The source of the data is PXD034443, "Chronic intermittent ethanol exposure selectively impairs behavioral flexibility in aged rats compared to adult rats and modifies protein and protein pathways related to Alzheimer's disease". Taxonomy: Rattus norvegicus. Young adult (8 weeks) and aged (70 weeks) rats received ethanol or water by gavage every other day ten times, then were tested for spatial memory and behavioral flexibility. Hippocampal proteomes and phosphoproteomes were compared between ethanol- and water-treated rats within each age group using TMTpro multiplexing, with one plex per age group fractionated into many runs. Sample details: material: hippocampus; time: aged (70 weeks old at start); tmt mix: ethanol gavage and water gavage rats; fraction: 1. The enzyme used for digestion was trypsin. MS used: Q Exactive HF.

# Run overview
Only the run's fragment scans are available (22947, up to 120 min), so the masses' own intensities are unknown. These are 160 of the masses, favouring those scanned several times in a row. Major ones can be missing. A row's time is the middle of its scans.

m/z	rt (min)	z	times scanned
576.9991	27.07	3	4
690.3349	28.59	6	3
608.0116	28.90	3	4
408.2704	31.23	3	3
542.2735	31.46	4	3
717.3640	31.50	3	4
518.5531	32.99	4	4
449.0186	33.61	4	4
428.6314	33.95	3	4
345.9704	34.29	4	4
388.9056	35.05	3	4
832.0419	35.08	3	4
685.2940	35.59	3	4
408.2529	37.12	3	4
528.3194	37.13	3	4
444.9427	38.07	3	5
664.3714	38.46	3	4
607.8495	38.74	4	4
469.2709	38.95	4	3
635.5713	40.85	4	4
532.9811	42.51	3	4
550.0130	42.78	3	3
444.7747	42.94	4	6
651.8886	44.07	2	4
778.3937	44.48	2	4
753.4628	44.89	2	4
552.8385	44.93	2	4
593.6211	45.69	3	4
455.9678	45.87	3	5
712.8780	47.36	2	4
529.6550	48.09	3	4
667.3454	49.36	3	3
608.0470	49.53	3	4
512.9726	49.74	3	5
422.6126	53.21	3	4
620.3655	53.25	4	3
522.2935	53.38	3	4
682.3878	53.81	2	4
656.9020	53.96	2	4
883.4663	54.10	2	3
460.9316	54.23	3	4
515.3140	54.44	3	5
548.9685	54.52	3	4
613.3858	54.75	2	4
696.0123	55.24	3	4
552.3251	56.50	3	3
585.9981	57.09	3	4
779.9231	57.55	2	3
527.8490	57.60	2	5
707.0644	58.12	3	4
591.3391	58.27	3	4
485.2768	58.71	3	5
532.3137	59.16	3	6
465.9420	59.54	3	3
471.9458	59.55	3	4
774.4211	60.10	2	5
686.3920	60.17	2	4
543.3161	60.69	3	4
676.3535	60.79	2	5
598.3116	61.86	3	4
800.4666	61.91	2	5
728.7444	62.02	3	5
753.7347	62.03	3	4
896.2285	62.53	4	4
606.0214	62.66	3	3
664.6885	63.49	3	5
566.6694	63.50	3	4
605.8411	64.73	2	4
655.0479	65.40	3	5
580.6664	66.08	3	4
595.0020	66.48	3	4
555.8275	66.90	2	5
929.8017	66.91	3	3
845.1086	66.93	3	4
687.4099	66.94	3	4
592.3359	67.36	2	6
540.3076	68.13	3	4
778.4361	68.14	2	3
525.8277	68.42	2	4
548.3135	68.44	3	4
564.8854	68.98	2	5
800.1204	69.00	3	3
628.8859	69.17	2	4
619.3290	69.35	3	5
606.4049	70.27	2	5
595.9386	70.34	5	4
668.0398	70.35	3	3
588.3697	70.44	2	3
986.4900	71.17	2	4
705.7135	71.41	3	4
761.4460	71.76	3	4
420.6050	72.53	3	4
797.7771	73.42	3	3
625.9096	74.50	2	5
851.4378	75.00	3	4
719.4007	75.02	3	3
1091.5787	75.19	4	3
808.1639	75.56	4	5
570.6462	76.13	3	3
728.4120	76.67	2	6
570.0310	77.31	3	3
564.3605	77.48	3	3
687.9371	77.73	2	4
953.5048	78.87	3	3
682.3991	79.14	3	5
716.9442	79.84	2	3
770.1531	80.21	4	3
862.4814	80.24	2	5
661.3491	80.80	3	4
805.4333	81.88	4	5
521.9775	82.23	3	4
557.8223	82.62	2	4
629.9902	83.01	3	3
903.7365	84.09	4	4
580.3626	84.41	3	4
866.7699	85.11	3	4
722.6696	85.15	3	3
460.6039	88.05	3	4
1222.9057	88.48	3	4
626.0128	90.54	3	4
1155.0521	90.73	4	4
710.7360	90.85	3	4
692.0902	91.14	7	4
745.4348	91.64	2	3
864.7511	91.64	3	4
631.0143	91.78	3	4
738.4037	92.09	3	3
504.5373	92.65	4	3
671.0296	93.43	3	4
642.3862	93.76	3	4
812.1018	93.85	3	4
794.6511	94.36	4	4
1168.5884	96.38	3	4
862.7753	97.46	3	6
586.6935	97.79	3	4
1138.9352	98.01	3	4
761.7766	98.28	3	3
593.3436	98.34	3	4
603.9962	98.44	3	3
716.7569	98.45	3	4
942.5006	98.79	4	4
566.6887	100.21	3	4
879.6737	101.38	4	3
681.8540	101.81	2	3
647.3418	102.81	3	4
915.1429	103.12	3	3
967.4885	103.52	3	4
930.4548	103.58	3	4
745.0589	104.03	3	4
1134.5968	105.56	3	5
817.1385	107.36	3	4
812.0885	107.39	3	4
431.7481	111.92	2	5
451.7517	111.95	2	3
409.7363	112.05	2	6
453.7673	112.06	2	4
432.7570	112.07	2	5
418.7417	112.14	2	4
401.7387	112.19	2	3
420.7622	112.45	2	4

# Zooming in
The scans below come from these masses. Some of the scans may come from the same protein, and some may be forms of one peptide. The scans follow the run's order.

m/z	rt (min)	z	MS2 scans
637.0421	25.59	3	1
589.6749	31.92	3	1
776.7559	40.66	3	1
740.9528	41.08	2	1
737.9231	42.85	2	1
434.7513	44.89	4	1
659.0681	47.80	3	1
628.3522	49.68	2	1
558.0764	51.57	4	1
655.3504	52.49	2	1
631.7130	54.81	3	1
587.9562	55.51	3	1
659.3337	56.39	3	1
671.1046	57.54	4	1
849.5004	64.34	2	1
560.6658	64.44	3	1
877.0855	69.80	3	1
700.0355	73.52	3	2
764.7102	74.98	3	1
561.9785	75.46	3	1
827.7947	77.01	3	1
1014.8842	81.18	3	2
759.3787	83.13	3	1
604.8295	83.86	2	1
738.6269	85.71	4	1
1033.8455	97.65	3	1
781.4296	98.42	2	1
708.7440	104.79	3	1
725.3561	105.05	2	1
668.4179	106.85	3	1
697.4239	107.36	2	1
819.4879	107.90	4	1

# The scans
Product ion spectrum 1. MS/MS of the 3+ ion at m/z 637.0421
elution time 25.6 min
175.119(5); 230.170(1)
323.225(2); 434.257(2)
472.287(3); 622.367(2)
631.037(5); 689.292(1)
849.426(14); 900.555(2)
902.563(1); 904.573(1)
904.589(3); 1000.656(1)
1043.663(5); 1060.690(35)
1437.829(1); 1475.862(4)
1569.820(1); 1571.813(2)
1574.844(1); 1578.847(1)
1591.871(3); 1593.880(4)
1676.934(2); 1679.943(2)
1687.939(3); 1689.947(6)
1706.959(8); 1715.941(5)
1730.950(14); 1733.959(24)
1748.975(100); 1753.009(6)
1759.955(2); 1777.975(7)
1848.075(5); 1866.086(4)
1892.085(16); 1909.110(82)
What each peak is: 175.12 -> y1 +R, 472.29 -> y4 +PTV, 1060.69 -> y6 +K[TMTpro]R, 1475.86 -> y11, 434.26 -> b1 +[TMTpro]-E, 849.43 -> b6, 1437.83 -> b8 +K[TMTpro]R, 1043.66 -> y6-NH3, 631.04 -> precursor-H2O^3+, 1909.11 -> precursor
Likeliest peptide: [TMTpro]-ESAAADK[TMTpro]RPTVR
Estimated confidence: possible, 60%
Other candidates: none close

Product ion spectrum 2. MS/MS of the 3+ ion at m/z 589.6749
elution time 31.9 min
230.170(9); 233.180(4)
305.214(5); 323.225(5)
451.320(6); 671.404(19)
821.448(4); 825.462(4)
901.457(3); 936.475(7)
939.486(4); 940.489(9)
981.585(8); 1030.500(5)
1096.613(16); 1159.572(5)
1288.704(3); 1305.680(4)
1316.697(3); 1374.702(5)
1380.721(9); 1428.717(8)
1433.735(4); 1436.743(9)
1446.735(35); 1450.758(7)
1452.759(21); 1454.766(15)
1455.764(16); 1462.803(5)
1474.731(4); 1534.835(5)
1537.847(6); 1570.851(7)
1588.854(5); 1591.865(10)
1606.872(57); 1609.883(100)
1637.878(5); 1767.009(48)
What each peak is: 451.32 -> y1 +K[TMTpro], 671.40 -> y3 +GY, 901.46 -> y5 +DN[Deamidated], 1030.50 -> y6 +E, 981.59 -> b3 +[TMTpro]-K[TMTpro]ED, 1096.61 -> b4 +N[Deamidated], 1316.70 -> b6 +GY, 1288.70 -> a6, 1767.01 -> precursor, 305.21 -> cleaved tag
Likeliest peptide: [TMTpro]-K[TMTpro]EDN[Deamidated]GYK[TMTpro]
Estimated confidence: probable, 85%
Other candidates: none close

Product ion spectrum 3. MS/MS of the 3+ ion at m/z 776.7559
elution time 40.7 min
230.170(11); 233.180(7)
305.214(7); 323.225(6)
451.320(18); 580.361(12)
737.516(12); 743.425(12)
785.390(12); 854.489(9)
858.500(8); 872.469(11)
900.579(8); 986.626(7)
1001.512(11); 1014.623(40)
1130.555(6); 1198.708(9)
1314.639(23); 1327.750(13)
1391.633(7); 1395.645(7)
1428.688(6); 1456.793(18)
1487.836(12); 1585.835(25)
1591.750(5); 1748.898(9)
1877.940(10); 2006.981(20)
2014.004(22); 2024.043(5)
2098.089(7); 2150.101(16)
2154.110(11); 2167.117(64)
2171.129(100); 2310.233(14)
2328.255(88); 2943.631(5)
What each peak is: 451.32 -> y1 +K[TMTpro], 580.36 -> y2 +E, 743.43 -> y3 +Y, 872.47 -> y4 +E, 1001.51 -> y5 +E, 1130.56 -> y6 +E, 1314.64 -> y8 +PS, 1428.69 -> y9 +N, 1591.75 -> y10 +Y, 737.52 -> b1 +[TMTpro]-K[TMTpro], 900.58 -> b2 +Y, 1014.62 -> b3 +N, 1198.71 -> b5 +PS, 1327.75 -> b6 +E, 1456.79 -> b7 +E, 1585.84 -> b8 +E, 1748.90 -> b9 +Y, 1877.94 -> b10 +E, 986.63 -> a3, 2328.26 -> precursor, 305.21 -> cleaved tag
Likeliest peptide: [TMTpro]-K[TMTpro]YNPSEEEYEK[TMTpro]
Estimated confidence: confident, 99%
Other candidates: none close

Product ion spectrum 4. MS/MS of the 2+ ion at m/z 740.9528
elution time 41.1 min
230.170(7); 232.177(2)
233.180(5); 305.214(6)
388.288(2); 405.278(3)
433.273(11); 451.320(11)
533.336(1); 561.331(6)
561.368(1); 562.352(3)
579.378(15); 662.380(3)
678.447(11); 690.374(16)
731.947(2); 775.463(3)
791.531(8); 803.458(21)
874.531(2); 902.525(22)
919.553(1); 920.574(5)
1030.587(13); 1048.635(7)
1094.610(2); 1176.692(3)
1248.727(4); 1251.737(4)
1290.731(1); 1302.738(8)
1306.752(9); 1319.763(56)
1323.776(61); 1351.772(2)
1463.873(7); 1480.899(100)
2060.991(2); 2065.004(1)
What each peak is: 451.32 -> y1 +K[TMTpro], 579.38 -> y2 +Q, 678.45 -> y3 +V, 791.53 -> y4 +L, 920.57 -> y5 +E, 1048.64 -> y6 +Q, 433.27 -> b1 +[TMTpro]-Q, 561.33 -> b2 +Q, 690.37 -> b3 +E, 803.46 -> b4 +L, 902.53 -> b5 +V, 1030.59 -> b6 +Q, 561.37 -> y2-H2O, 562.35 -> y2-NH3, 405.28 -> a1, 533.34 -> a2, 662.38 -> a3, 775.46 -> a4, 874.53 -> a5, 731.95 -> precursor-H2O^2+, 1480.90 -> precursor, 305.21 -> cleaved tag
Likeliest peptide: [TMTpro]-QQELVQK[TMTpro]
Estimated confidence: confident, 99%
Other candidates: none close

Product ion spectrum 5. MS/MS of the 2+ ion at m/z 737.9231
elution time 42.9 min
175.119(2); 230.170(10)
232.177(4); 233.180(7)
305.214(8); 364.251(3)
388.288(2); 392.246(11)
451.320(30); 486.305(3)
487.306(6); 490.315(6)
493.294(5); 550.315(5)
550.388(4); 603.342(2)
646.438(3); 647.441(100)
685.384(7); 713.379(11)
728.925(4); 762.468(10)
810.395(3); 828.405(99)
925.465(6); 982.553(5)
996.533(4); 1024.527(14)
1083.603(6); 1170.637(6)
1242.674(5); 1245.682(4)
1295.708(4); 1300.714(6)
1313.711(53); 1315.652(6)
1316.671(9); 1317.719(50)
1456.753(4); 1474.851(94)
What each peak is: 451.32 -> y1 +K[TMTpro], 550.39 -> y2 +V, 647.44 -> y3 +P, 762.47 -> y4 +D, 982.55 -> y6 +GY, 1083.60 -> y7 +T, 392.25 -> b1 +[TMTpro]-S, 493.29 -> b2 +T, 550.32 -> b3 +G, 713.38 -> b4 +Y, 828.41 -> b5 +D, 925.47 -> b6 +P, 1024.53 -> b7 +V, 810.40 -> b5-H2O, 364.25 -> a1, 685.38 -> a4, 996.53 -> a7, 305.21 -> cleaved tag
Likeliest peptide: [TMTpro]-STGYDPVK[TMTpro]
Estimated confidence: confident, 99%
Other candidates: none close

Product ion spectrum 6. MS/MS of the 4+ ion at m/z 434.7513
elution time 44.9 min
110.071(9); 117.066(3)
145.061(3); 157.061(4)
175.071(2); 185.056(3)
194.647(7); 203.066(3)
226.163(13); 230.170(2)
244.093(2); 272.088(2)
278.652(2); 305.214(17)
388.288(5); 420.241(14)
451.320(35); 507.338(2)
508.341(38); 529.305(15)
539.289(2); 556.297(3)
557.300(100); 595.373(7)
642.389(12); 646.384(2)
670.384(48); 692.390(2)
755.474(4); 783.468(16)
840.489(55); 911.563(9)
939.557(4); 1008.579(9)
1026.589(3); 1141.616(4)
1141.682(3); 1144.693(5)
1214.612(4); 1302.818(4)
What each peak is: 451.32 -> y1 +K[TMTpro], 226.16 -> y1^2+, 508.34 -> y2 +G, 595.37 -> y3 +S, 420.24 -> b1 +[TMTpro]-D, 557.30 -> b2 +H, 670.38 -> b3 +L, 783.47 -> b4 +L, 840.49 -> b5 +G, 939.56 -> b6 +V, 1026.59 -> b7 +S, 1141.62 -> b8 +D, 692.39 -> y4-H2O, 539.29 -> b2-H2O, 1008.58 -> b7-H2O, 529.31 -> a2, 642.39 -> a3, 755.47 -> a4, 911.56 -> a6, 117.07 -> int. SG-CO, 145.06 -> int. SG, 175.07 -> int. SD-CO, 185.06 -> int. SD-H2O, 203.07 -> int. SD, 110.07 -> Imm-H, 305.21 -> cleaved tag
Likeliest peptide: [TMTpro]-DHLLGVSDSGK[TMTpro]
Estimated confidence: confident, 99%
Other candidates: none close

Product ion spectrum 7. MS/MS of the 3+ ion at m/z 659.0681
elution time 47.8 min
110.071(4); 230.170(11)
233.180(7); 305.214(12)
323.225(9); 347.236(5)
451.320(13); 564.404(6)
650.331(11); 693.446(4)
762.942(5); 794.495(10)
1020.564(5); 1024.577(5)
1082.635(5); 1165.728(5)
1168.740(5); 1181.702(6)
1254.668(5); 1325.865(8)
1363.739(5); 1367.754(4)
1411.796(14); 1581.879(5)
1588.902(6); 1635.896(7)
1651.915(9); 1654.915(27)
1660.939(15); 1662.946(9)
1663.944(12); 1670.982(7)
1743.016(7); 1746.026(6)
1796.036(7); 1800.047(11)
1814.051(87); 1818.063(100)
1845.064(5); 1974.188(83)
What each peak is: 451.32 -> y1 +K[TMTpro], 564.40 -> y2 +L, 693.45 -> y3 +E, 794.50 -> y4 +T, 1325.87 -> y6 +K[TMTpro]V, 650.33 -> b3 +[TMTpro]-TED, 1082.64 -> b4 +K[TMTpro], 1181.70 -> b5 +V, 1411.80 -> b7 +TE, 762.94 -> b8^2+ +L, 305.21 -> cleaved tag
Likeliest peptide: [TMTpro]-TEDK[TMTpro]VTELK[TMTpro]
Estimated confidence: probable, 90%
Other candidates: none close

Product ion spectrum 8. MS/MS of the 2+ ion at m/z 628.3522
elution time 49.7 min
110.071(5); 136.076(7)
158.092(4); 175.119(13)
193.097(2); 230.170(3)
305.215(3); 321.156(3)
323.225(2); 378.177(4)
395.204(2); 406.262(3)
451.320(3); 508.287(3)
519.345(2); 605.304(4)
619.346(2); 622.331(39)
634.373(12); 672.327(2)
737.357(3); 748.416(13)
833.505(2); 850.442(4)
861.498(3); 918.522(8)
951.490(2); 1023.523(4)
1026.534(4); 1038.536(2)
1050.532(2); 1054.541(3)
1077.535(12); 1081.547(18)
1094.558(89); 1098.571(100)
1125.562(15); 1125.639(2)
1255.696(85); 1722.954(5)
What each peak is: 175.12 -> y1 +R, 395.20 -> y3 +GY, 508.29 -> y4 +L, 622.33 -> y5 +N, 737.36 -> y6 +D, 850.44 -> y7 +L, 406.26 -> b1 +[TMTpro]-T, 519.35 -> b2 +L, 634.37 -> b3 +D, 748.42 -> b4 +N, 861.50 -> b5 +L, 918.52 -> b6 +G, 158.09 -> y1-NH3, 321.16 -> y2-NH3, 378.18 -> y3-NH3, 605.30 -> y5-NH3, 833.51 -> a5, 619.35 -> precursor-H2O^2+, 1255.70 -> precursor, 136.08 -> Imm-Y, 305.22 -> cleaved tag
Likeliest peptide: [TMTpro]-TLDNLGYR
Estimated confidence: confident, 99%
Other candidates: none close

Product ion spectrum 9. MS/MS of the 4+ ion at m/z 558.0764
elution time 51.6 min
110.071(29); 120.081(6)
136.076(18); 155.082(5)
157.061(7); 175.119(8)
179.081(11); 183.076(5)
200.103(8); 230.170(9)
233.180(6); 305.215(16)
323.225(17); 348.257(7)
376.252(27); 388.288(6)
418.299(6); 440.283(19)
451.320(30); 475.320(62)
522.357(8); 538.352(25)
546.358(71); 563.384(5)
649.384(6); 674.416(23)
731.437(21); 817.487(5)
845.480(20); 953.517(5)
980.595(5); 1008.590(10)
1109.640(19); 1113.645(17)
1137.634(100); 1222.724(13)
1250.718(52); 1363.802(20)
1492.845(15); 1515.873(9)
What each peak is: 451.32 -> y1 +K[TMTpro], 538.35 -> y2 +S, 1008.59 -> b6, 1137.63 -> b7 +E, 1250.72 -> b8 +L, 1363.80 -> b9 +L, 1492.85 -> b10 +E, 649.38 -> y3-NH3, 980.60 -> a6, 1109.64 -> a7, 1222.72 -> a8, 110.07 -> Imm-H, 305.22 -> cleaved tag
Likeliest peptide: [TMTpro]-HRPEALELLEAQSK[TMTpro]
Estimated confidence: confident, 99%
Other candidates: none close

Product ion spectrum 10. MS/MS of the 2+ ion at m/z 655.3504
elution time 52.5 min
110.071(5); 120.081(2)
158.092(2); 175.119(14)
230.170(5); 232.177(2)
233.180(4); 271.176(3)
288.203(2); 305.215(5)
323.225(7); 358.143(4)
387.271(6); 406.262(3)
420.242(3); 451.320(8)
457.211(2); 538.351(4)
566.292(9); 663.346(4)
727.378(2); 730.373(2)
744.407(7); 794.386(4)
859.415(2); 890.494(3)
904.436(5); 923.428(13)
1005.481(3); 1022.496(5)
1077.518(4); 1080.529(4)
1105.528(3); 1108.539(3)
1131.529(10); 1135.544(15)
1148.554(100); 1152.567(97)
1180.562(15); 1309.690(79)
What each peak is: 175.12 -> y1 +R, 288.20 -> y2 +L, 387.27 -> y3 +V, 744.41 -> y6 +PME, 904.44 -> y7 +C[Carbamidomethyl], 406.26 -> b1 +[TMTpro]-T, 566.29 -> b2 +C[Carbamidomethyl], 663.35 -> b3 +P, 794.39 -> b4 +M, 923.43 -> b5 +E, 1022.50 -> b6 +V, 158.09 -> y1-NH3, 271.18 -> y2-NH3, 727.38 -> y6-NH3, 1309.69 -> precursor, 305.22 -> cleaved tag
Likeliest peptide: [TMTpro]-TC[Carbamidomethyl]PMEVLR
Estimated confidence: confident, 99%
Other candidates: none close

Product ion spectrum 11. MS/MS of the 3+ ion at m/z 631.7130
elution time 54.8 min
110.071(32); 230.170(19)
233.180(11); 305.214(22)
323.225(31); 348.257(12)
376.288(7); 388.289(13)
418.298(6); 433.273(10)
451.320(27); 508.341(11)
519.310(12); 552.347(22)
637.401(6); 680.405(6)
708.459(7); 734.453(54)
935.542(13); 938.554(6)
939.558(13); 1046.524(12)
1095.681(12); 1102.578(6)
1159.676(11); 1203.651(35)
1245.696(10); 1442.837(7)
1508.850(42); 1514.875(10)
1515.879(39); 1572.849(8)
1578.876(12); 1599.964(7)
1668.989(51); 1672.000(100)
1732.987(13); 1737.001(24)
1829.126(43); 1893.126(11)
What each peak is: 451.32 -> y1 +K[TMTpro], 637.40 -> y2 +W, 734.45 -> y3 +P, 433.27 -> b2 +[TMTpro]-GA, 1159.68 -> b5 +FM[Oxidation]K[TMTpro], 1514.88 -> y7-NH3, 1095.68 -> b5-CH4SO, 552.35 -> a3, 1893.13 -> precursor, 305.21 -> cleaved tag
Likeliest peptide: [TMTpro]-GAFM[Oxidation]K[TMTpro]PWK[TMTpro]
Estimated confidence: confident, 98%
Other candidates: none close

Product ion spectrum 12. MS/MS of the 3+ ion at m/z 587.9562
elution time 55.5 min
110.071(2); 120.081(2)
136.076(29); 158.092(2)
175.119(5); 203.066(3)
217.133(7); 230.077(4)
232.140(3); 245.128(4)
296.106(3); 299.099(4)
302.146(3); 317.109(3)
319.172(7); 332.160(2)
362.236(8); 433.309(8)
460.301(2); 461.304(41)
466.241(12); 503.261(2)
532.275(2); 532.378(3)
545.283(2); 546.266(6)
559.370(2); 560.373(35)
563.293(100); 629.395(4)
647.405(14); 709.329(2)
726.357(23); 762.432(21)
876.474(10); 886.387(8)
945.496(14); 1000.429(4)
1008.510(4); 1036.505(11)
What each peak is: 175.12 -> y1 +R, 232.14 -> y2 +G, 319.17 -> y3 +S, 466.24 -> y4 +F, 563.29 -> y5 +P, 726.36 -> y6 +Y, 886.39 -> y7 +C[Carbamidomethyl], 1000.43 -> y8 +N, 362.24 -> b1 +[TMTpro]-G, 461.30 -> b2 +V, 560.37 -> b3 +V, 647.41 -> b4 +S, 762.43 -> b5 +D, 876.47 -> b6 +N, 1036.51 -> b7 +C[Carbamidomethyl], 158.09 -> y1-NH3, 302.15 -> y3-NH3, 545.28 -> y5-H2O, 546.27 -> y5-NH3, 709.33 -> y6-NH3, 629.40 -> b4-H2O, 433.31 -> a2, 532.38 -> a3, 1008.51 -> a7, 203.07 -> int. SD, 217.13 -> int. PF-CO, 230.08 -> int. DN, 245.13 -> int. PF, 299.10 -> int. SDN-H2O, 317.11 -> int. SDN, 332.16 -> int. PFS, 120.08 -> Imm-F, 136.08 -> Imm-Y
Likeliest peptide: [TMTpro]-GVVSDNC[Carbamidomethyl]YPFSGR
Estimated confidence: confident, 99%
Other candidates: none close

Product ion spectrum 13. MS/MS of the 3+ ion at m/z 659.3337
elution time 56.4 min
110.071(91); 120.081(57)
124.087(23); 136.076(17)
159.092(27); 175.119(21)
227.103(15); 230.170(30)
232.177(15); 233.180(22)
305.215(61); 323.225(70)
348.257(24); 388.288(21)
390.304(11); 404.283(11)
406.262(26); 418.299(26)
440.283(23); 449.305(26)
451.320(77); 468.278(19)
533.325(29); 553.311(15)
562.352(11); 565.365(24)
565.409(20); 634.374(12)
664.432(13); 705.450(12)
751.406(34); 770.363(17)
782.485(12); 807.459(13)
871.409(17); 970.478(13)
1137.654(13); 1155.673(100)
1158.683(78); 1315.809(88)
What each peak is: 175.12 -> y1 +R, 553.31 -> y5, 770.36 -> y7 +GC[Carbamidomethyl], 871.41 -> y8 +T, 970.48 -> y9 +V, 406.26 -> b1 +[TMTpro]-T, 159.09 -> Imm-W, 305.22 -> cleaved tag
Likeliest peptide: [TMTpro]-TWSTPEVTGC[Carbamidomethyl]PPSPR
Estimated confidence: probable, 90%
Other candidates: none close

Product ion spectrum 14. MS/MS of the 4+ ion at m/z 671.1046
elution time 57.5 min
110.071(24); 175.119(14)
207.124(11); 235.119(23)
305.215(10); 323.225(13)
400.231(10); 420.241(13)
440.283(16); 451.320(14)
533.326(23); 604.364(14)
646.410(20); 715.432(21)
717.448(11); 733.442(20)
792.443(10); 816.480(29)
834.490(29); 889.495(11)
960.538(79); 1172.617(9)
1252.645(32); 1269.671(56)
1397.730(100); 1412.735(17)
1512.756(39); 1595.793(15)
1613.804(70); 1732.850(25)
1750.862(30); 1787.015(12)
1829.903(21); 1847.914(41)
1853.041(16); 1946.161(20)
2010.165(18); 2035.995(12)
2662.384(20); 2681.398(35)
What each peak is: 175.12 -> y1 +R, 400.23 -> y3 +PQ, 816.48 -> y6 +FLR, 960.54 -> y8 +SG, 1172.62 -> y10 +PD, 1269.67 -> y11 +P, 1397.73 -> y13 +GA, 1512.76 -> y14 +N[Deamidated], 1613.80 -> y15 +T, 1750.86 -> y16 +H, 1847.91 -> y17 +P, 2036.00 -> y19 +ST, 420.24 -> b1 +[TMTpro]-D, 533.33 -> b2 +L, 646.41 -> b3 +L, 733.44 -> b4 +S, 834.49 -> b5 +T, 1412.74 -> b11, 1252.65 -> y11-NH3, 1595.79 -> y15-H2O, 1732.85 -> y16-H2O, 1829.90 -> y17-H2O, 715.43 -> b4-H2O, 2681.40 -> precursor, 207.12 -> int. PH-CO, 235.12 -> int. PH, 110.07 -> Imm-H, 305.22 -> cleaved tag
Likeliest peptide: [TMTpro]-DLLSTPHTN[Deamidated]GAPPDSGFLRPQR
Estimated confidence: confident, 98%
Other candidates: none close

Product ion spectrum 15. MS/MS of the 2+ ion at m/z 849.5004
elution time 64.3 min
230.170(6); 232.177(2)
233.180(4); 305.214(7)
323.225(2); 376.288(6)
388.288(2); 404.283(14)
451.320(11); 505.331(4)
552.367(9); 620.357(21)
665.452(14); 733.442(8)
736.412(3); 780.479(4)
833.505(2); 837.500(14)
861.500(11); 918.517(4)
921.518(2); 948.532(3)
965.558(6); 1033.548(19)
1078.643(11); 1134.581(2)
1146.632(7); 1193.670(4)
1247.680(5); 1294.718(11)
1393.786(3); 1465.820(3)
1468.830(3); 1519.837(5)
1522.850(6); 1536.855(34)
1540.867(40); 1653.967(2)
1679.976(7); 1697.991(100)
What each peak is: 451.32 -> y1 +K[TMTpro], 552.37 -> y2 +T, 665.45 -> y3 +L, 780.48 -> y4 +D, 837.50 -> y5 +G, 965.56 -> y6 +Q, 1078.64 -> y7 +L, 1193.67 -> y8 +D, 1294.72 -> y9 +T, 404.28 -> b1 +[TMTpro]-V, 505.33 -> b2 +T, 620.36 -> b3 +D, 733.44 -> b4 +L, 861.50 -> b5 +Q, 918.52 -> b6 +G, 1033.55 -> b7 +D, 1146.63 -> b8 +L, 1247.68 -> b9 +T, 948.53 -> y6-NH3, 376.29 -> a1, 833.51 -> a5, 1697.99 -> precursor, 305.21 -> cleaved tag
Likeliest peptide: [TMTpro]-VTDLQGDLTK[TMTpro]
Estimated confidence: confident, 99%
Other candidates: none close

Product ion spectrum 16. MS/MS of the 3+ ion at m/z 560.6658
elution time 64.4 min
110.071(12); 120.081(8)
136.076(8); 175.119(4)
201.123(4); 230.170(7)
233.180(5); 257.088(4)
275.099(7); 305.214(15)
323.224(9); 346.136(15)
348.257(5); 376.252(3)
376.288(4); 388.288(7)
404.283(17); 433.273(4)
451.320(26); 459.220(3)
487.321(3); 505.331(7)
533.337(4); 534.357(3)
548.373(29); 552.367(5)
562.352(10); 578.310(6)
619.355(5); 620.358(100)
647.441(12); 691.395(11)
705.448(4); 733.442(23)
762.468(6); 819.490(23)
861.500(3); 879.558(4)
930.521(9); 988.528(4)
Compared with scan 15, the neutral mass is about 18.01 Da lighter. Shared peaks include scan 15's b1, b2, b3, b4, b5 and y1. Shifted by that mass: scan 15's y2 to 534.36, y3 to 647.44, y4 to 762.47, y5 to 819.49.
What each peak is: 451.32 -> y1 +K[TMTpro], 534.36 -> y2 +T[Dehydrated], 647.44 -> y3 +L, 762.47 -> y4 +D, 819.49 -> y5 +G, 404.28 -> b1 +[TMTpro]-V, 505.33 -> b2 +T, 620.36 -> b3 +D, 733.44 -> b4 +L, 861.50 -> b5 +Q, 930.52 -> y6-NH3, 487.32 -> b2-H2O, 376.29 -> a1, 705.45 -> a4, 305.21 -> cleaved tag
Likeliest peptide: [TMTpro]-VTDLQGDLT[Dehydrated]K[TMTpro]
Estimated confidence: possible, 50%
Other candidates: [TMTpro]-VTDLQGD[Dehydrated]LTK[TMTpro] (unlikely, 15%)
Too few site-determining ions to place the modification firmly.

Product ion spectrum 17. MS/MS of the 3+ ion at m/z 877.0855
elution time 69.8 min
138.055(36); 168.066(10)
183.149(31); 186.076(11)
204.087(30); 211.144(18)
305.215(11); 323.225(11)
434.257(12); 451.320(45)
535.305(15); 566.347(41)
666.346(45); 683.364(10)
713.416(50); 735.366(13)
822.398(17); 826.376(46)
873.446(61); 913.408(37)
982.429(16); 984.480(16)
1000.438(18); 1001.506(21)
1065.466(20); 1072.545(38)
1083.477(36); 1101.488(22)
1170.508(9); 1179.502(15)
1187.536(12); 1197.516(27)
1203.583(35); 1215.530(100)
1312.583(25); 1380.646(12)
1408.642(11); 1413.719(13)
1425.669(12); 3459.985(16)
What each peak is: 451.32 -> y1 +K[TMTpro], 566.35 -> y2 +D, 713.42 -> y3 +F, 873.45 -> y4 +C[Carbamidomethyl], 1001.51 -> y5 +Q, 1072.55 -> y6 +A, 1203.58 -> y7 +M, 1413.72 -> y9 +PI, 434.26 -> b1 +[TMTpro]-E, 535.31 -> b2 +T, 666.35 -> b3 +M, 826.38 -> b4 +C[Carbamidomethyl], 913.41 -> b5 +S, 1000.44 -> b6 +S, 1101.49 -> b7 +T, 1215.53 -> b8 +N, 1312.58 -> b9 +P, 1425.67 -> b10 +I, 984.48 -> y5-NH3, 982.43 -> b6-H2O, 1083.48 -> b7-H2O, 1197.52 -> b8-H2O, 1408.64 -> b10-NH3, 1187.54 -> a8, 183.15 -> int. PI-CO, 211.14 -> int. PI, 305.22 -> cleaved tag
Likeliest peptide: [TMTpro]-ETMC[Carbamidomethyl]SSTNPIMAQC[Carbamidomethyl]FDK[TMTpro] picked at isotope +1
Estimated confidence: confident, 99%
Other candidates: none close

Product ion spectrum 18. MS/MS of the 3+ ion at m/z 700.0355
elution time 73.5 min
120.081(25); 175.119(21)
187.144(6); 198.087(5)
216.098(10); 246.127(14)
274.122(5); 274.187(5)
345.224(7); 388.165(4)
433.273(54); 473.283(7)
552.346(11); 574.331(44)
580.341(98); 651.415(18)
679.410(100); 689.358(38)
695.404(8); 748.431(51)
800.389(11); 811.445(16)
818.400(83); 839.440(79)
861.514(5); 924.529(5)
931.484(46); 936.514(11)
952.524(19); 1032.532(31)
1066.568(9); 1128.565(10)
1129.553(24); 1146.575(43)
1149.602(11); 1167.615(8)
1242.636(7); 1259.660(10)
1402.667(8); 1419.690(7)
What each peak is: 175.12 -> y1 +R, 274.19 -> y2 +V, 345.22 -> y3 +A, 473.28 -> y4 +Q, 574.33 -> y5 +T, 689.36 -> y6 +D, 818.40 -> y7 +E, 931.48 -> y8 +L, 1032.53 -> y9 +T, 1146.58 -> y10 +N, 1259.66 -> y11 +I, 1419.69 -> y12 +C[Carbamidomethyl], 433.27 -> b1 +[TMTpro]-Q, 580.34 -> b2 +F, 679.41 -> b3 +V, 839.44 -> b4 +C[Carbamidomethyl], 952.52 -> b5 +I, 1066.57 -> b6 +N, 1167.62 -> b7 +T, 800.39 -> y7-H2O, 1128.57 -> y10-H2O, 1129.55 -> y10-NH3, 1242.64 -> y11-NH3, 1402.67 -> y12-NH3, 1149.60 -> b7-H2O, 552.35 -> a2, 651.42 -> a3, 811.45 -> a4, 924.53 -> a5, 198.09 -> int. NT-H2O, 216.10 -> int. NT, 246.13 -> int. C[Carbamidomethyl]I-CO, 274.12 -> int. C[Carbamidomethyl]I, 388.17 -> int. C[Carbamidomethyl]IN, 120.08 -> Imm-F
Likeliest peptide: [TMTpro]-QFVC[Carbamidomethyl]INTLEDTQAVR
Estimated confidence: confident, 99%
Other candidates: none close

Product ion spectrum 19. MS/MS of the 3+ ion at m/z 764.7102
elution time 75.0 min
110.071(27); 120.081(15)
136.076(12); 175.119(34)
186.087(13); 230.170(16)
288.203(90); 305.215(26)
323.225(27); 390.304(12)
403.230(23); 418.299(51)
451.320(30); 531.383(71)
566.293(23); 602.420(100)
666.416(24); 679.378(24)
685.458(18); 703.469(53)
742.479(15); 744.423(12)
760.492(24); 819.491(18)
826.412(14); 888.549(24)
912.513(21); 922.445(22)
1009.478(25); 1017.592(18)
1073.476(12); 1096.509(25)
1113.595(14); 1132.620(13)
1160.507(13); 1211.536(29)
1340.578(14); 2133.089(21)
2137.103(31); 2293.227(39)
What each peak is: 175.12 -> y1 +R, 288.20 -> y2 +I, 403.23 -> y3 +D, 566.29 -> y4 +Y, 679.38 -> y5 +L, 826.41 -> y6 +M[Oxidation], 1073.48 -> y8 +SC[Carbamidomethyl], 1160.51 -> y9 +S, 418.30 -> b1 +[TMTpro]-L, 531.38 -> b2 +L, 602.42 -> b3 +A, 703.47 -> b4 +T, 760.49 -> b5 +G, 888.55 -> b6 +Q, 1017.59 -> b7 +E, 1132.62 -> b8 +D, 922.45 -> y7-CH4SO, 1009.48 -> y8-CH4SO, 1096.51 -> y9-CH4SO, 1211.54 -> y10-CH4SO, 1340.58 -> y11-CH4SO, 685.46 -> b4-H2O, 742.48 -> b5-H2O, 390.30 -> a1, 186.09 -> int. GQ, 136.08 -> Imm-Y, 305.22 -> cleaved tag
Likeliest peptide: [TMTpro]-LLATGQEDSSC[Carbamidomethyl]M[Oxidation]LYDIR
Estimated confidence: confident, 99%
Other candidates: none close

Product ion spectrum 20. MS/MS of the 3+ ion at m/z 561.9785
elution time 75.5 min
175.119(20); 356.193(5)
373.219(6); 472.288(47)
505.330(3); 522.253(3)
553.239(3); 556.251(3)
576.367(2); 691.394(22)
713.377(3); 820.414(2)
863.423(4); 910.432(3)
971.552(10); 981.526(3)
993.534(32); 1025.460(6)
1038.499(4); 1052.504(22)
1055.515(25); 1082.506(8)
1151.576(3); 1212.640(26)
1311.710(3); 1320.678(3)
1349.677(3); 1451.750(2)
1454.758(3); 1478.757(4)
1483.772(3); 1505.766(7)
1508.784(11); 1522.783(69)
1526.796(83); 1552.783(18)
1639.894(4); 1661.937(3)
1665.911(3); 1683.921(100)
What each peak is: 175.12 -> y1 +R, 373.22 -> y3 +PT, 472.29 -> y4 +V, 971.55 -> y9, 505.33 -> b2 +[TMTpro]-SL, 576.37 -> b3 +A, 713.38 -> b4 +D[Cation:Na], 1212.64 -> b9, 1311.71 -> b10 +V, 356.19 -> y3-NH3, 1683.92 -> precursor
Likeliest peptide: [TMTpro]-SLADLTAVDVPTR with a sodium ion in place of a proton (+21.982 Da); the site is not settled
Estimated confidence: probable, 90%
Other candidates: none close

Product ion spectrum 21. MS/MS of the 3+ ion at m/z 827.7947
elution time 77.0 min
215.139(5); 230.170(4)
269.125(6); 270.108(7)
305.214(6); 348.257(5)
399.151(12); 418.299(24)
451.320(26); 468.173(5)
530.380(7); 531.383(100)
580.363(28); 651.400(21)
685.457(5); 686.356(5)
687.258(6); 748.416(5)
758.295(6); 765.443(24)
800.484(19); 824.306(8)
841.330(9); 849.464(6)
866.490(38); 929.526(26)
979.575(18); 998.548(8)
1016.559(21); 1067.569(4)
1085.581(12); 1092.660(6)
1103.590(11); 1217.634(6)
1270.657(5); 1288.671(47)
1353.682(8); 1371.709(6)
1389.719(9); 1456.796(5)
What each peak is: 451.32 -> y1 +K[TMTpro], 580.36 -> y2 +E, 651.40 -> y3 +A, 765.44 -> y4 +N, 866.49 -> y5 +T, 979.58 -> y6 +L, 1092.66 -> y7 +L, 418.30 -> b1 +[TMTpro]-I, 531.38 -> b2 +I, 685.46 -> b4 +PG, 800.48 -> b5 +D, 929.53 -> b6 +E, 1016.56 -> b7 +S, 1103.59 -> b8 +S, 1217.63 -> b9 +N, 1288.67 -> b10 +A, 1389.72 -> b11 +T, 748.42 -> y4-NH3, 849.46 -> y5-NH3, 998.55 -> b7-H2O, 1085.58 -> b8-H2O, 1270.66 -> b10-H2O, 1371.71 -> b11-H2O, 215.14 -> int. TL, 270.11 -> int. PGD, 399.15 -> int. PGDE, 305.21 -> cleaved tag
Likeliest peptide: [TMTpro]-IIPGDESSNATLLTNAEK[TMTpro]
Estimated confidence: confident, 99%
Other candidates: none close

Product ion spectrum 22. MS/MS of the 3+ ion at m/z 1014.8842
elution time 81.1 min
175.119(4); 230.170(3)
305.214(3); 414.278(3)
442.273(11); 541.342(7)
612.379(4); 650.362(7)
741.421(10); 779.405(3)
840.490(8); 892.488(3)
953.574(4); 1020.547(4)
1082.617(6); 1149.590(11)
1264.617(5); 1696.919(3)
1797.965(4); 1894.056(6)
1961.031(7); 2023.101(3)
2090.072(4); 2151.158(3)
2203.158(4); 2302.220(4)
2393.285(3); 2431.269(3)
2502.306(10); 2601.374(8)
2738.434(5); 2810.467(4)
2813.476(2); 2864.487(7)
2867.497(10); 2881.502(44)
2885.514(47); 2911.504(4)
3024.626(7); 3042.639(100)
What each peak is: 175.12 -> y1 +R, 650.36 -> y5, 779.41 -> y6 +E, 892.49 -> y7 +L, 1020.55 -> y8 +Q, 1149.59 -> y9 +E, 1264.62 -> y10 +D, 1696.92 -> y11 +K[TMTpro], 1797.97 -> y12 +T, 1961.03 -> y13 +Y, 2090.07 -> y14 +E, 2203.16 -> y15 +L, 2302.22 -> y16 +V, 2431.27 -> y17 +E, 2502.31 -> y18 +A, 2601.37 -> y19 +V, 442.27 -> b1 +[TMTpro]-H, 541.34 -> b2 +V, 612.38 -> b3 +A, 741.42 -> b4 +E, 840.49 -> b5 +V, 953.57 -> b6 +L, 1082.62 -> b7 +E, 1894.06 -> b11, 2023.10 -> b12 +E, 2151.16 -> b13 +Q, 2393.29 -> b15 +LE, 414.28 -> a1, 3042.64 -> precursor, 305.21 -> cleaved tag
Likeliest peptide: [TMTpro]-HVAEVLEYTK[TMTpro]DEQLESLFQR
Estimated confidence: confident, 99%
Other candidates: none close

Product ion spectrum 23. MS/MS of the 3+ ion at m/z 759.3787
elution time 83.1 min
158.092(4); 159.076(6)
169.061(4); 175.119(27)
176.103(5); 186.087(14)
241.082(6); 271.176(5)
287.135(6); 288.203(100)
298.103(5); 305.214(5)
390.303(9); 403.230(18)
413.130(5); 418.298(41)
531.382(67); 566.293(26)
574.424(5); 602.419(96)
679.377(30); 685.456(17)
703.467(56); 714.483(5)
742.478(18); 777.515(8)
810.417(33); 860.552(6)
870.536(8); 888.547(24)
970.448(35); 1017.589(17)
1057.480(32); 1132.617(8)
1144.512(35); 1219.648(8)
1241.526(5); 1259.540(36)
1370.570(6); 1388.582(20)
Against scan 19, the neutral mass is about 15.99 Da lighter. The peaks in common include that scan's b6, b7, b8, y1, y2, y3, y4 and y5. Moved by the same mass: scan 19's y6 to 810.42, y8 to 1057.48, y9 to 1144.51.
What each peak is: 175.12 -> y1 +R, 288.20 -> y2 +I, 403.23 -> y3 +D, 566.29 -> y4 +Y, 679.38 -> y5 +L, 810.42 -> y6 +M, 970.45 -> y7 +C[Carbamidomethyl], 1057.48 -> y8 +S, 1144.51 -> y9 +S, 1259.54 -> y10 +D, 1388.58 -> y11 +E, 418.30 -> b1 +[TMTpro]-L, 531.38 -> b2 +L, 602.42 -> b3 +A, 703.47 -> b4 +T, 888.55 -> b6 +GQ, 1017.59 -> b7 +E, 1132.62 -> b8 +D, 1219.65 -> b9 +S, 158.09 -> y1-NH3, 271.18 -> y2-NH3, 1241.53 -> y10-H2O, 1370.57 -> y11-H2O, 685.46 -> b4-H2O, 742.48 -> b5-H2O, 870.54 -> b6-H2O, 390.30 -> a1, 574.42 -> a3, 860.55 -> a6, 159.08 -> int. TG, 186.09 -> int. GQ, 287.14 -> int. TGQ, 305.21 -> cleaved tag
Likeliest peptide: [TMTpro]-LLATGQEDSSC[Carbamidomethyl]MLYDIR
Estimated confidence: confident, 99%
Other candidates: none close

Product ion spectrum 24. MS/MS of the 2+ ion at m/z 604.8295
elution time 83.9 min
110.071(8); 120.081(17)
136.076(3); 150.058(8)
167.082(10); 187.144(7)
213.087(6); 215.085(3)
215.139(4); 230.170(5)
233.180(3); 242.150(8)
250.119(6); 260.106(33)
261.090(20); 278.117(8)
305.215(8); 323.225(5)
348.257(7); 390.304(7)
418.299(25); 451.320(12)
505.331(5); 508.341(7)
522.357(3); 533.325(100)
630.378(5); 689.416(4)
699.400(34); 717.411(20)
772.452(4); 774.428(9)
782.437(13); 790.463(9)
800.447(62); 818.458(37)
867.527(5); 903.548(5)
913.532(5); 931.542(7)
What each peak is: -
Likeliest peptide: none found

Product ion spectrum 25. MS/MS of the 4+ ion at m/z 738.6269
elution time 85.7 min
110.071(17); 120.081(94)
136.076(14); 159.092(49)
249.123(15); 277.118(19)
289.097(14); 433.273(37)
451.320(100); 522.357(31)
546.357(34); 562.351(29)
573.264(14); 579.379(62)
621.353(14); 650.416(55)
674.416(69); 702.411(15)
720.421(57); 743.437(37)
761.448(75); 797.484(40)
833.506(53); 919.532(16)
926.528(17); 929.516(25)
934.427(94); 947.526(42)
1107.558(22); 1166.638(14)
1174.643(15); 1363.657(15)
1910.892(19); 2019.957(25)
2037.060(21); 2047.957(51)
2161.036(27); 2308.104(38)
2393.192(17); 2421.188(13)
What each peak is: 451.32 -> y1 +K[TMTpro], 579.38 -> y2 +Q, 650.42 -> y3 +A, 797.48 -> y4 +F, 926.53 -> y5 +E, 1174.64 -> y7 +TF, 433.27 -> b1 +[TMTpro]-Q, 546.36 -> b2 +L, 674.42 -> b3 +Q, 761.45 -> b4 +S, 947.53 -> b5 +W, 1107.56 -> b6 +C[Carbamidomethyl], 562.35 -> y2-NH3, 743.44 -> b4-H2O, 929.52 -> b5-H2O, 919.53 -> a5, 249.12 -> int. TF, 277.12 -> int. FE, 289.10 -> int. C[Carbamidomethyl]Q, 120.08 -> Imm-F, 159.09 -> Imm-W
Likeliest peptide: [TMTpro]-QLQSWC[Carbamidomethyl]QEAGEGVTFEFAQK[TMTpro]
Estimated confidence: confident, 99%
Other candidates: none close

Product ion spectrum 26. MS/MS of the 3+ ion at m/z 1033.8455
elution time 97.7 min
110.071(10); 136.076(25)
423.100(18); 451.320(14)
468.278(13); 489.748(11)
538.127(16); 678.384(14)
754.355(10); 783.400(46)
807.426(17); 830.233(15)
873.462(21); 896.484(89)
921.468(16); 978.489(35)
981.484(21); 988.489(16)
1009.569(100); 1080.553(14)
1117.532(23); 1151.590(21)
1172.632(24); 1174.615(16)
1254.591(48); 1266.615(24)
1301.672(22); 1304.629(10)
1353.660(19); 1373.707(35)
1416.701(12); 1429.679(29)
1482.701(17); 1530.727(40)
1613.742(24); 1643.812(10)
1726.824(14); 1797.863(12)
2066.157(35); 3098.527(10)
What each peak is: 873.46 -> y6, 988.49 -> y7 +D, 1117.53 -> y8 +E, 1254.59 -> y9 +H, 1353.66 -> y10 +V, 1482.70 -> y11 +E, 1613.74 -> y12 +M, 1726.82 -> y13 +L, 1797.86 -> y14 +A, 678.38 -> b3 +[TMTpro]-ELM, 807.43 -> b4 +E, 921.47 -> b5 +N, 978.49 -> b6 +G, 1174.62 -> b8 +PV, 1373.71 -> b10 +QA, 110.07 -> Imm-H, 136.08 -> Imm-Y
Likeliest peptide: [TMTpro]-ELMENGPVQALMEVHEDFFLYQR
Estimated confidence: confident, 99%
Other candidates: none close

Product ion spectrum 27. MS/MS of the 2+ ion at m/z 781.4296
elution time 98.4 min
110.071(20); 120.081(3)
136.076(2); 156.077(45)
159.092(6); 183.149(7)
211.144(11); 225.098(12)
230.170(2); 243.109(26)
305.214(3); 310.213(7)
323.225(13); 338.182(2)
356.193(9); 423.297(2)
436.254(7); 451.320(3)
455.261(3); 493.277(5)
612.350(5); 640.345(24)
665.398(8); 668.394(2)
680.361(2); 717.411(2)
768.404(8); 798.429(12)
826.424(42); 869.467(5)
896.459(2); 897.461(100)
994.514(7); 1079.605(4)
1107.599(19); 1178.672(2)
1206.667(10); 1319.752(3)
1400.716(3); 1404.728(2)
What each peak is: 156.08 -> y1 +H, 243.11 -> y2 +S, 356.19 -> y3 +L, 455.26 -> y4 +V, 665.40 -> y6 +PL, 436.25 -> b1 +[TMTpro]-M, 493.28 -> b2 +G, 640.35 -> b3 +F, 826.42 -> b4 +W, 897.46 -> b5 +A, 994.51 -> b6 +P, 1107.60 -> b7 +L, 1206.67 -> b8 +V, 1319.75 -> b9 +L, 225.10 -> y2-H2O, 338.18 -> y3-H2O, 612.35 -> a3, 798.43 -> a4, 869.47 -> a5, 1079.61 -> a7, 1178.67 -> a8, 183.15 -> int. PL-CO, 211.14 -> int. PL, 310.21 -> int. PLV, 423.30 -> int. PLVL, 110.07 -> Imm-H, 120.08 -> Imm-F, 159.09 -> Imm-W, 305.21 -> cleaved tag
Likeliest peptide: [TMTpro]-MGFWAPLVLSH
Estimated confidence: confident, 99%
Other candidates: none close

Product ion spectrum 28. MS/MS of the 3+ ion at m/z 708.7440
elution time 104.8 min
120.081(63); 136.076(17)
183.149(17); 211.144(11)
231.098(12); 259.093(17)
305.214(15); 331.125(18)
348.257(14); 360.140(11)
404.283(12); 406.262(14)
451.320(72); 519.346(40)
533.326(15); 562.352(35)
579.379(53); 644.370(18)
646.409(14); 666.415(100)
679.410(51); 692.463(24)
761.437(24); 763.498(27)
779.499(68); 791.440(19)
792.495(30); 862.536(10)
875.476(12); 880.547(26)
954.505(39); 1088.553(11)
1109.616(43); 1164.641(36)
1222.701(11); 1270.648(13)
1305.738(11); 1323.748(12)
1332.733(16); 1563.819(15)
What each peak is: 644.37 -> y6, 791.44 -> y7 +F, 954.51 -> y8 +Y, 1164.64 -> y10 +PI, 1332.73 -> y12 +PA, 404.28 -> b1 +[TMTpro]-V, 679.41 -> b4 +FAG, 792.50 -> b5 +I, 120.08 -> Imm-F, 136.08 -> Imm-Y, 305.21 -> cleaved tag
Likeliest peptide: [TMTpro]-VFAGIPAPIYFGALIDR
Estimated confidence: probable, 90%
Other candidates: none close

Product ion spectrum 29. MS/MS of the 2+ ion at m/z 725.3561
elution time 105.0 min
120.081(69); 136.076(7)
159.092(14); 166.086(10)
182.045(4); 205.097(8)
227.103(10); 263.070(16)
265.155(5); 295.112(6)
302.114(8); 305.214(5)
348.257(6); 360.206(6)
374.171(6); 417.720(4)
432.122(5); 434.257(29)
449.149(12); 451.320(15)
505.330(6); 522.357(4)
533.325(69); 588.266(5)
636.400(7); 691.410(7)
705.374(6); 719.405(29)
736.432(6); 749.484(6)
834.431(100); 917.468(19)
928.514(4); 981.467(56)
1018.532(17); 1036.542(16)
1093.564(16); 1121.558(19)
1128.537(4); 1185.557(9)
What each peak is: 166.09 -> y1 +F, 265.16 -> y2 +V, 434.26 -> b1 +[TMTpro]-E, 533.33 -> b2 +V, 719.41 -> b3 +W, 834.43 -> b4 +D, 981.47 -> b5 +M[Oxidation], 1128.54 -> b6 +F, 1185.56 -> b7 +G, 917.47 -> b5-CH4SO, 1121.56 -> b7-CH4SO, 505.33 -> a2, 691.41 -> a3, 205.10 -> int. FG, 263.07 -> int. DM[Oxidation], 295.11 -> int. M[Oxidation]F, 302.11 -> int. WD, 449.15 -> int. WDM[Oxidation], 120.08 -> Imm-F, 159.09 -> Imm-W, 305.21 -> cleaved tag
Likeliest peptide: [TMTpro]-EVWDM[Oxidation]FGVF
Estimated confidence: confident, 99%
Other candidates: none close

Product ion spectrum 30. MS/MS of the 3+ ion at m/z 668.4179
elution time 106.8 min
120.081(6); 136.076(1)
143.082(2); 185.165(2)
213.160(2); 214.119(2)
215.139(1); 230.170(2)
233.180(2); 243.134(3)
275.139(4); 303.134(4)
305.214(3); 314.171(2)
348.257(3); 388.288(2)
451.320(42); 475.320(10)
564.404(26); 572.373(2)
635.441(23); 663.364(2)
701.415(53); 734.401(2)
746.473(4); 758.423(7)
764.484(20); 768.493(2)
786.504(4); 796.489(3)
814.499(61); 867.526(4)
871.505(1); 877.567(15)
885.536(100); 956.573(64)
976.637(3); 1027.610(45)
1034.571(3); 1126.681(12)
What each peak is: 451.32 -> y1 +K[TMTpro], 564.40 -> y2 +L, 635.44 -> y3 +A, 764.48 -> y4 +E, 877.57 -> y5 +L, 976.64 -> y6 +V, 475.32 -> b2 +[TMTpro]-GL, 572.37 -> b3 +P, 701.42 -> b4 +E, 814.50 -> b5 +I, 885.54 -> b6 +A, 956.57 -> b7 +A, 1027.61 -> b8 +A, 1126.68 -> b9 +V, 746.47 -> y4-H2O, 796.49 -> b5-H2O, 867.53 -> b6-H2O, 786.50 -> a5, 143.08 -> int. AA, 185.17 -> int. VL-CO, 213.16 -> int. VL, 214.12 -> int. AAA, 215.14 -> int. EI-CO, 243.13 -> int. EI, 314.17 -> int. EIA, 305.21 -> cleaved tag
Likeliest peptide: [TMTpro]-GLPEIAAAVLEALK[TMTpro]
Estimated confidence: confident, 99%
Other candidates: none close

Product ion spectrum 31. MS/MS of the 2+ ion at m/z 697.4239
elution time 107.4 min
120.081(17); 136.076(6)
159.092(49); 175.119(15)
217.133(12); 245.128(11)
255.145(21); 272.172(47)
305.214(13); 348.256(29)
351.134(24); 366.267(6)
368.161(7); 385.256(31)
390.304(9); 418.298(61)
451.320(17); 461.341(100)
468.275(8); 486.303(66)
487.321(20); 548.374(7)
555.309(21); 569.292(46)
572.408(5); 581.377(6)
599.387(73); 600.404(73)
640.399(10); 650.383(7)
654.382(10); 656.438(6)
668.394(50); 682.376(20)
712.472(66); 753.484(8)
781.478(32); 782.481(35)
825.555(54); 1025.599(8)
What each peak is: 175.12 -> y1 +R, 272.17 -> y2 +P, 385.26 -> y3 +L, 486.30 -> y4 +T, 599.39 -> y5 +L, 712.47 -> y6 +L, 825.56 -> y7 +L, 418.30 -> b1 +[TMTpro]-L, 569.29 -> b2 +C[Trioxidation], 682.38 -> b3 +L, 255.15 -> y2-NH3, 581.38 -> y5-H2O, 390.30 -> a1, 654.38 -> a3, 305.21 -> cleaved tag
Likeliest peptide: [TMTpro]-LC[Trioxidation]LLLTLPR
Estimated confidence: probable, 90%
Other candidates: none close

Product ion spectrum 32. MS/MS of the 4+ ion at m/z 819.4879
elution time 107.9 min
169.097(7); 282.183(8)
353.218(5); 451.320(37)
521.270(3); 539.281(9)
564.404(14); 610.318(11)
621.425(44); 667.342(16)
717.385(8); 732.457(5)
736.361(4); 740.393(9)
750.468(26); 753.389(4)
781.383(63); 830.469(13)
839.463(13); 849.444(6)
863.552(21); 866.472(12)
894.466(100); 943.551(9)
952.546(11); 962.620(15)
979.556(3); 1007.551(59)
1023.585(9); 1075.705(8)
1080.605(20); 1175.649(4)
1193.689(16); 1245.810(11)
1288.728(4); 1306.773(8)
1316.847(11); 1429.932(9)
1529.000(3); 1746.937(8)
What each peak is: 451.32 -> y1 +K[TMTpro], 564.40 -> y2 +L, 621.43 -> y3 +G, 750.47 -> y4 +E, 863.55 -> y5 +L, 962.62 -> y6 +V, 1075.71 -> y7 +I, 1245.81 -> y9 +GL, 1316.85 -> y10 +A, 1429.93 -> y11 +I, 1529.00 -> y12 +V, 539.28 -> b2 +[TMTpro]-SM[Oxidation], 610.32 -> b3 +A, 667.34 -> b4 +G, 781.38 -> b5 +N, 894.47 -> b6 +I, 1007.55 -> b7 +I, 1175.65 -> b9 +PA, 1288.73 -> b10 +I, 1746.94 -> b15, 732.46 -> y4-H2O, 521.27 -> b2-H2O, 717.39 -> b5-CH4SO, 830.47 -> b6-CH4SO, 943.55 -> b7-CH4SO, 753.39 -> a5, 866.47 -> a6, 979.56 -> a7, 169.10 -> int. PA, 282.18 -> int. IPA, 353.22 -> int. PAIA
Likeliest peptide: [TMTpro]-SM[Oxidation]AGNIIPAIATTNAVIAGLIVLEGLK[TMTpro]
Estimated confidence: confident, 99%
Other candidates: none close

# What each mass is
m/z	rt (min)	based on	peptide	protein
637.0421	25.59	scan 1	[TMTpro]-ESAAADK[TMTpro]RPTVR (uncertain)	Ndufs3, if the peptide is right
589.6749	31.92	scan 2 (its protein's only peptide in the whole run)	[TMTpro]-K[TMTpro]EDN[Deamidated]GYK[TMTpro]	Pgm2l1 (rests on one peptide)
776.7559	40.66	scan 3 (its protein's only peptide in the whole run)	[TMTpro]-K[TMTpro]YNPSEEEYEK[TMTpro]	Pik3c2a (rests on one peptide)
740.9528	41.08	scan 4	[TMTpro]-QQELVQK[TMTpro]	Sbf1
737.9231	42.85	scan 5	[TMTpro]-STGYDPVK[TMTpro]	Uba2
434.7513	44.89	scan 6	[TMTpro]-DHLLGVSDSGK[TMTpro]	Gda
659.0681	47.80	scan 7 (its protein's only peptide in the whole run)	[TMTpro]-TEDK[TMTpro]VTELK[TMTpro]	Wnk1 (rests on one peptide)
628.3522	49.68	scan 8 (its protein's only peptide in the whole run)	[TMTpro]-TLDNLGYR	Add3 (rests on one peptide)
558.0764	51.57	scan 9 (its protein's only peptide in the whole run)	[TMTpro]-HRPEALELLEAQSK[TMTpro]	Kcnip4 (rests on one peptide)
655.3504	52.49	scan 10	[TMTpro]-TC[Carbamidomethyl]PMEVLR	Gda
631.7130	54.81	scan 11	[TMTpro]-GAFM[Oxidation]K[TMTpro]PWK[TMTpro]	Sbf1
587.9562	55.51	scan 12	[TMTpro]-GVVSDNC[Carbamidomethyl]YPFSGR	Tinagl1
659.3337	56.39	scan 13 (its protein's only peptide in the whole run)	[TMTpro]-TWSTPEVTGC[Carbamidomethyl]PPSPR	Rabepk (rests on one peptide)
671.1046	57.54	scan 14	[TMTpro]-DLLSTPHTN[Deamidated]GAPPDSGFLRPQR	Sbf1
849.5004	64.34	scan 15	[TMTpro]-VTDLQGDLTK[TMTpro]	Wdr47
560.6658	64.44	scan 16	[TMTpro]-VTDLQGDLT[Dehydrated]K[TMTpro] (uncertain)	Wdr47, if the peptide is right
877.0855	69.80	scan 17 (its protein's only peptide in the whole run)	[TMTpro]-ETMC[Carbamidomethyl]SSTNPIMAQC[Carbamidomethyl]FDK[TMTpro] picked at isotope +1	Myo1c (rests on one peptide)
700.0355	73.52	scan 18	[TMTpro]-QFVC[Carbamidomethyl]INTLEDTQAVR	Wdr47
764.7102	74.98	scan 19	[TMTpro]-LLATGQEDSSC[Carbamidomethyl]M[Oxidation]LYDIR	Wdr47
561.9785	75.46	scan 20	[TMTpro]-SLADLTAVDVPTR + a sodium ion in place of a proton (+21.982 Da) (site open)	Ndufs3
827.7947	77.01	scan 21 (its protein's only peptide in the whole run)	[TMTpro]-IIPGDESSNATLLTNAEK[TMTpro]	Magi1 (rests on one peptide)
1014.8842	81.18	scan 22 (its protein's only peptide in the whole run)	[TMTpro]-HVAEVLEYTK[TMTpro]DEQLESLFQR	Eif2s1 (rests on one peptide)
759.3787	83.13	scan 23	[TMTpro]-LLATGQEDSSC[Carbamidomethyl]MLYDIR	Wdr47
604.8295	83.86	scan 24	unknown	-
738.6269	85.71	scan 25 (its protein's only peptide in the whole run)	[TMTpro]-QLQSWC[Carbamidomethyl]QEAGEGVTFEFAQK[TMTpro]	Acy1a (or a close relative) (rests on one peptide)
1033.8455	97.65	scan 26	[TMTpro]-ELMENGPVQALMEVHEDFFLYQR	Tinagl1
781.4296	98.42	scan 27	[TMTpro]-MGFWAPLVLSH	Chmp7
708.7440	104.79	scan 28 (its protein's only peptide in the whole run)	[TMTpro]-VFAGIPAPIYFGALIDR	Slco1a3 (or a close relative) (rests on one peptide)
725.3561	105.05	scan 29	[TMTpro]-EVWDM[Oxidation]FGVF	Ndufs3
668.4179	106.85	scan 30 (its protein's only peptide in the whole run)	[TMTpro]-GLPEIAAAVLEALK[TMTpro]	Idnk (rests on one peptide)
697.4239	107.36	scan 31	[TMTpro]-LC[Trioxidation]LLLTLPR	Wdr47
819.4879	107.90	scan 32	[TMTpro]-SM[Oxidation]AGNIIPAIATTNAVIAGLIVLEGLK[TMTpro]	Uba2

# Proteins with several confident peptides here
- Scans 4, 11 and 14: 3 peptides of SET binding factor 1 (Sbf1, M0RAP5). These scans cover residues 742-748, 1328-1349 and 1798-1805 of its 1893 residues.
- Scans 5 and 32: 2 peptides of SUMO-activating enzyme subunit 2 (Uba2, B1WC32). These scans cover residues 246-253 and 377-403 of its 639 residues.
- Scans 6 and 10: 2 peptides of Guanine deaminase (Gda, Q9WTT6). These scans cover residues 23-41 of its 454 residues.
- Scans 12 and 26: 2 peptides of Tubulointerstitial nephritis antigen-like (Tinagl1, Q9EQT5). These scans cover residues 285-297 and 356-378 of its 467 residues.
- Scans 15, 18, 19, 23 and 31: 4 peptides of WD repeat domain 47 (Wdr47, G3V9M3). These scans cover residues 144-152, 605-619, 823-839 and 877-886 of its 928 residues. Scan 16 may belong here too.
- Scans 20 and 29: 2 peptides of NADH dehydrogenase [ubiquinone] iron-sulfur protein 3, mitochondrial (Ndufs3, D3ZG43). These scans cover residues 191-203 and 250-258 of its 345 residues. Scan 1 may belong here too.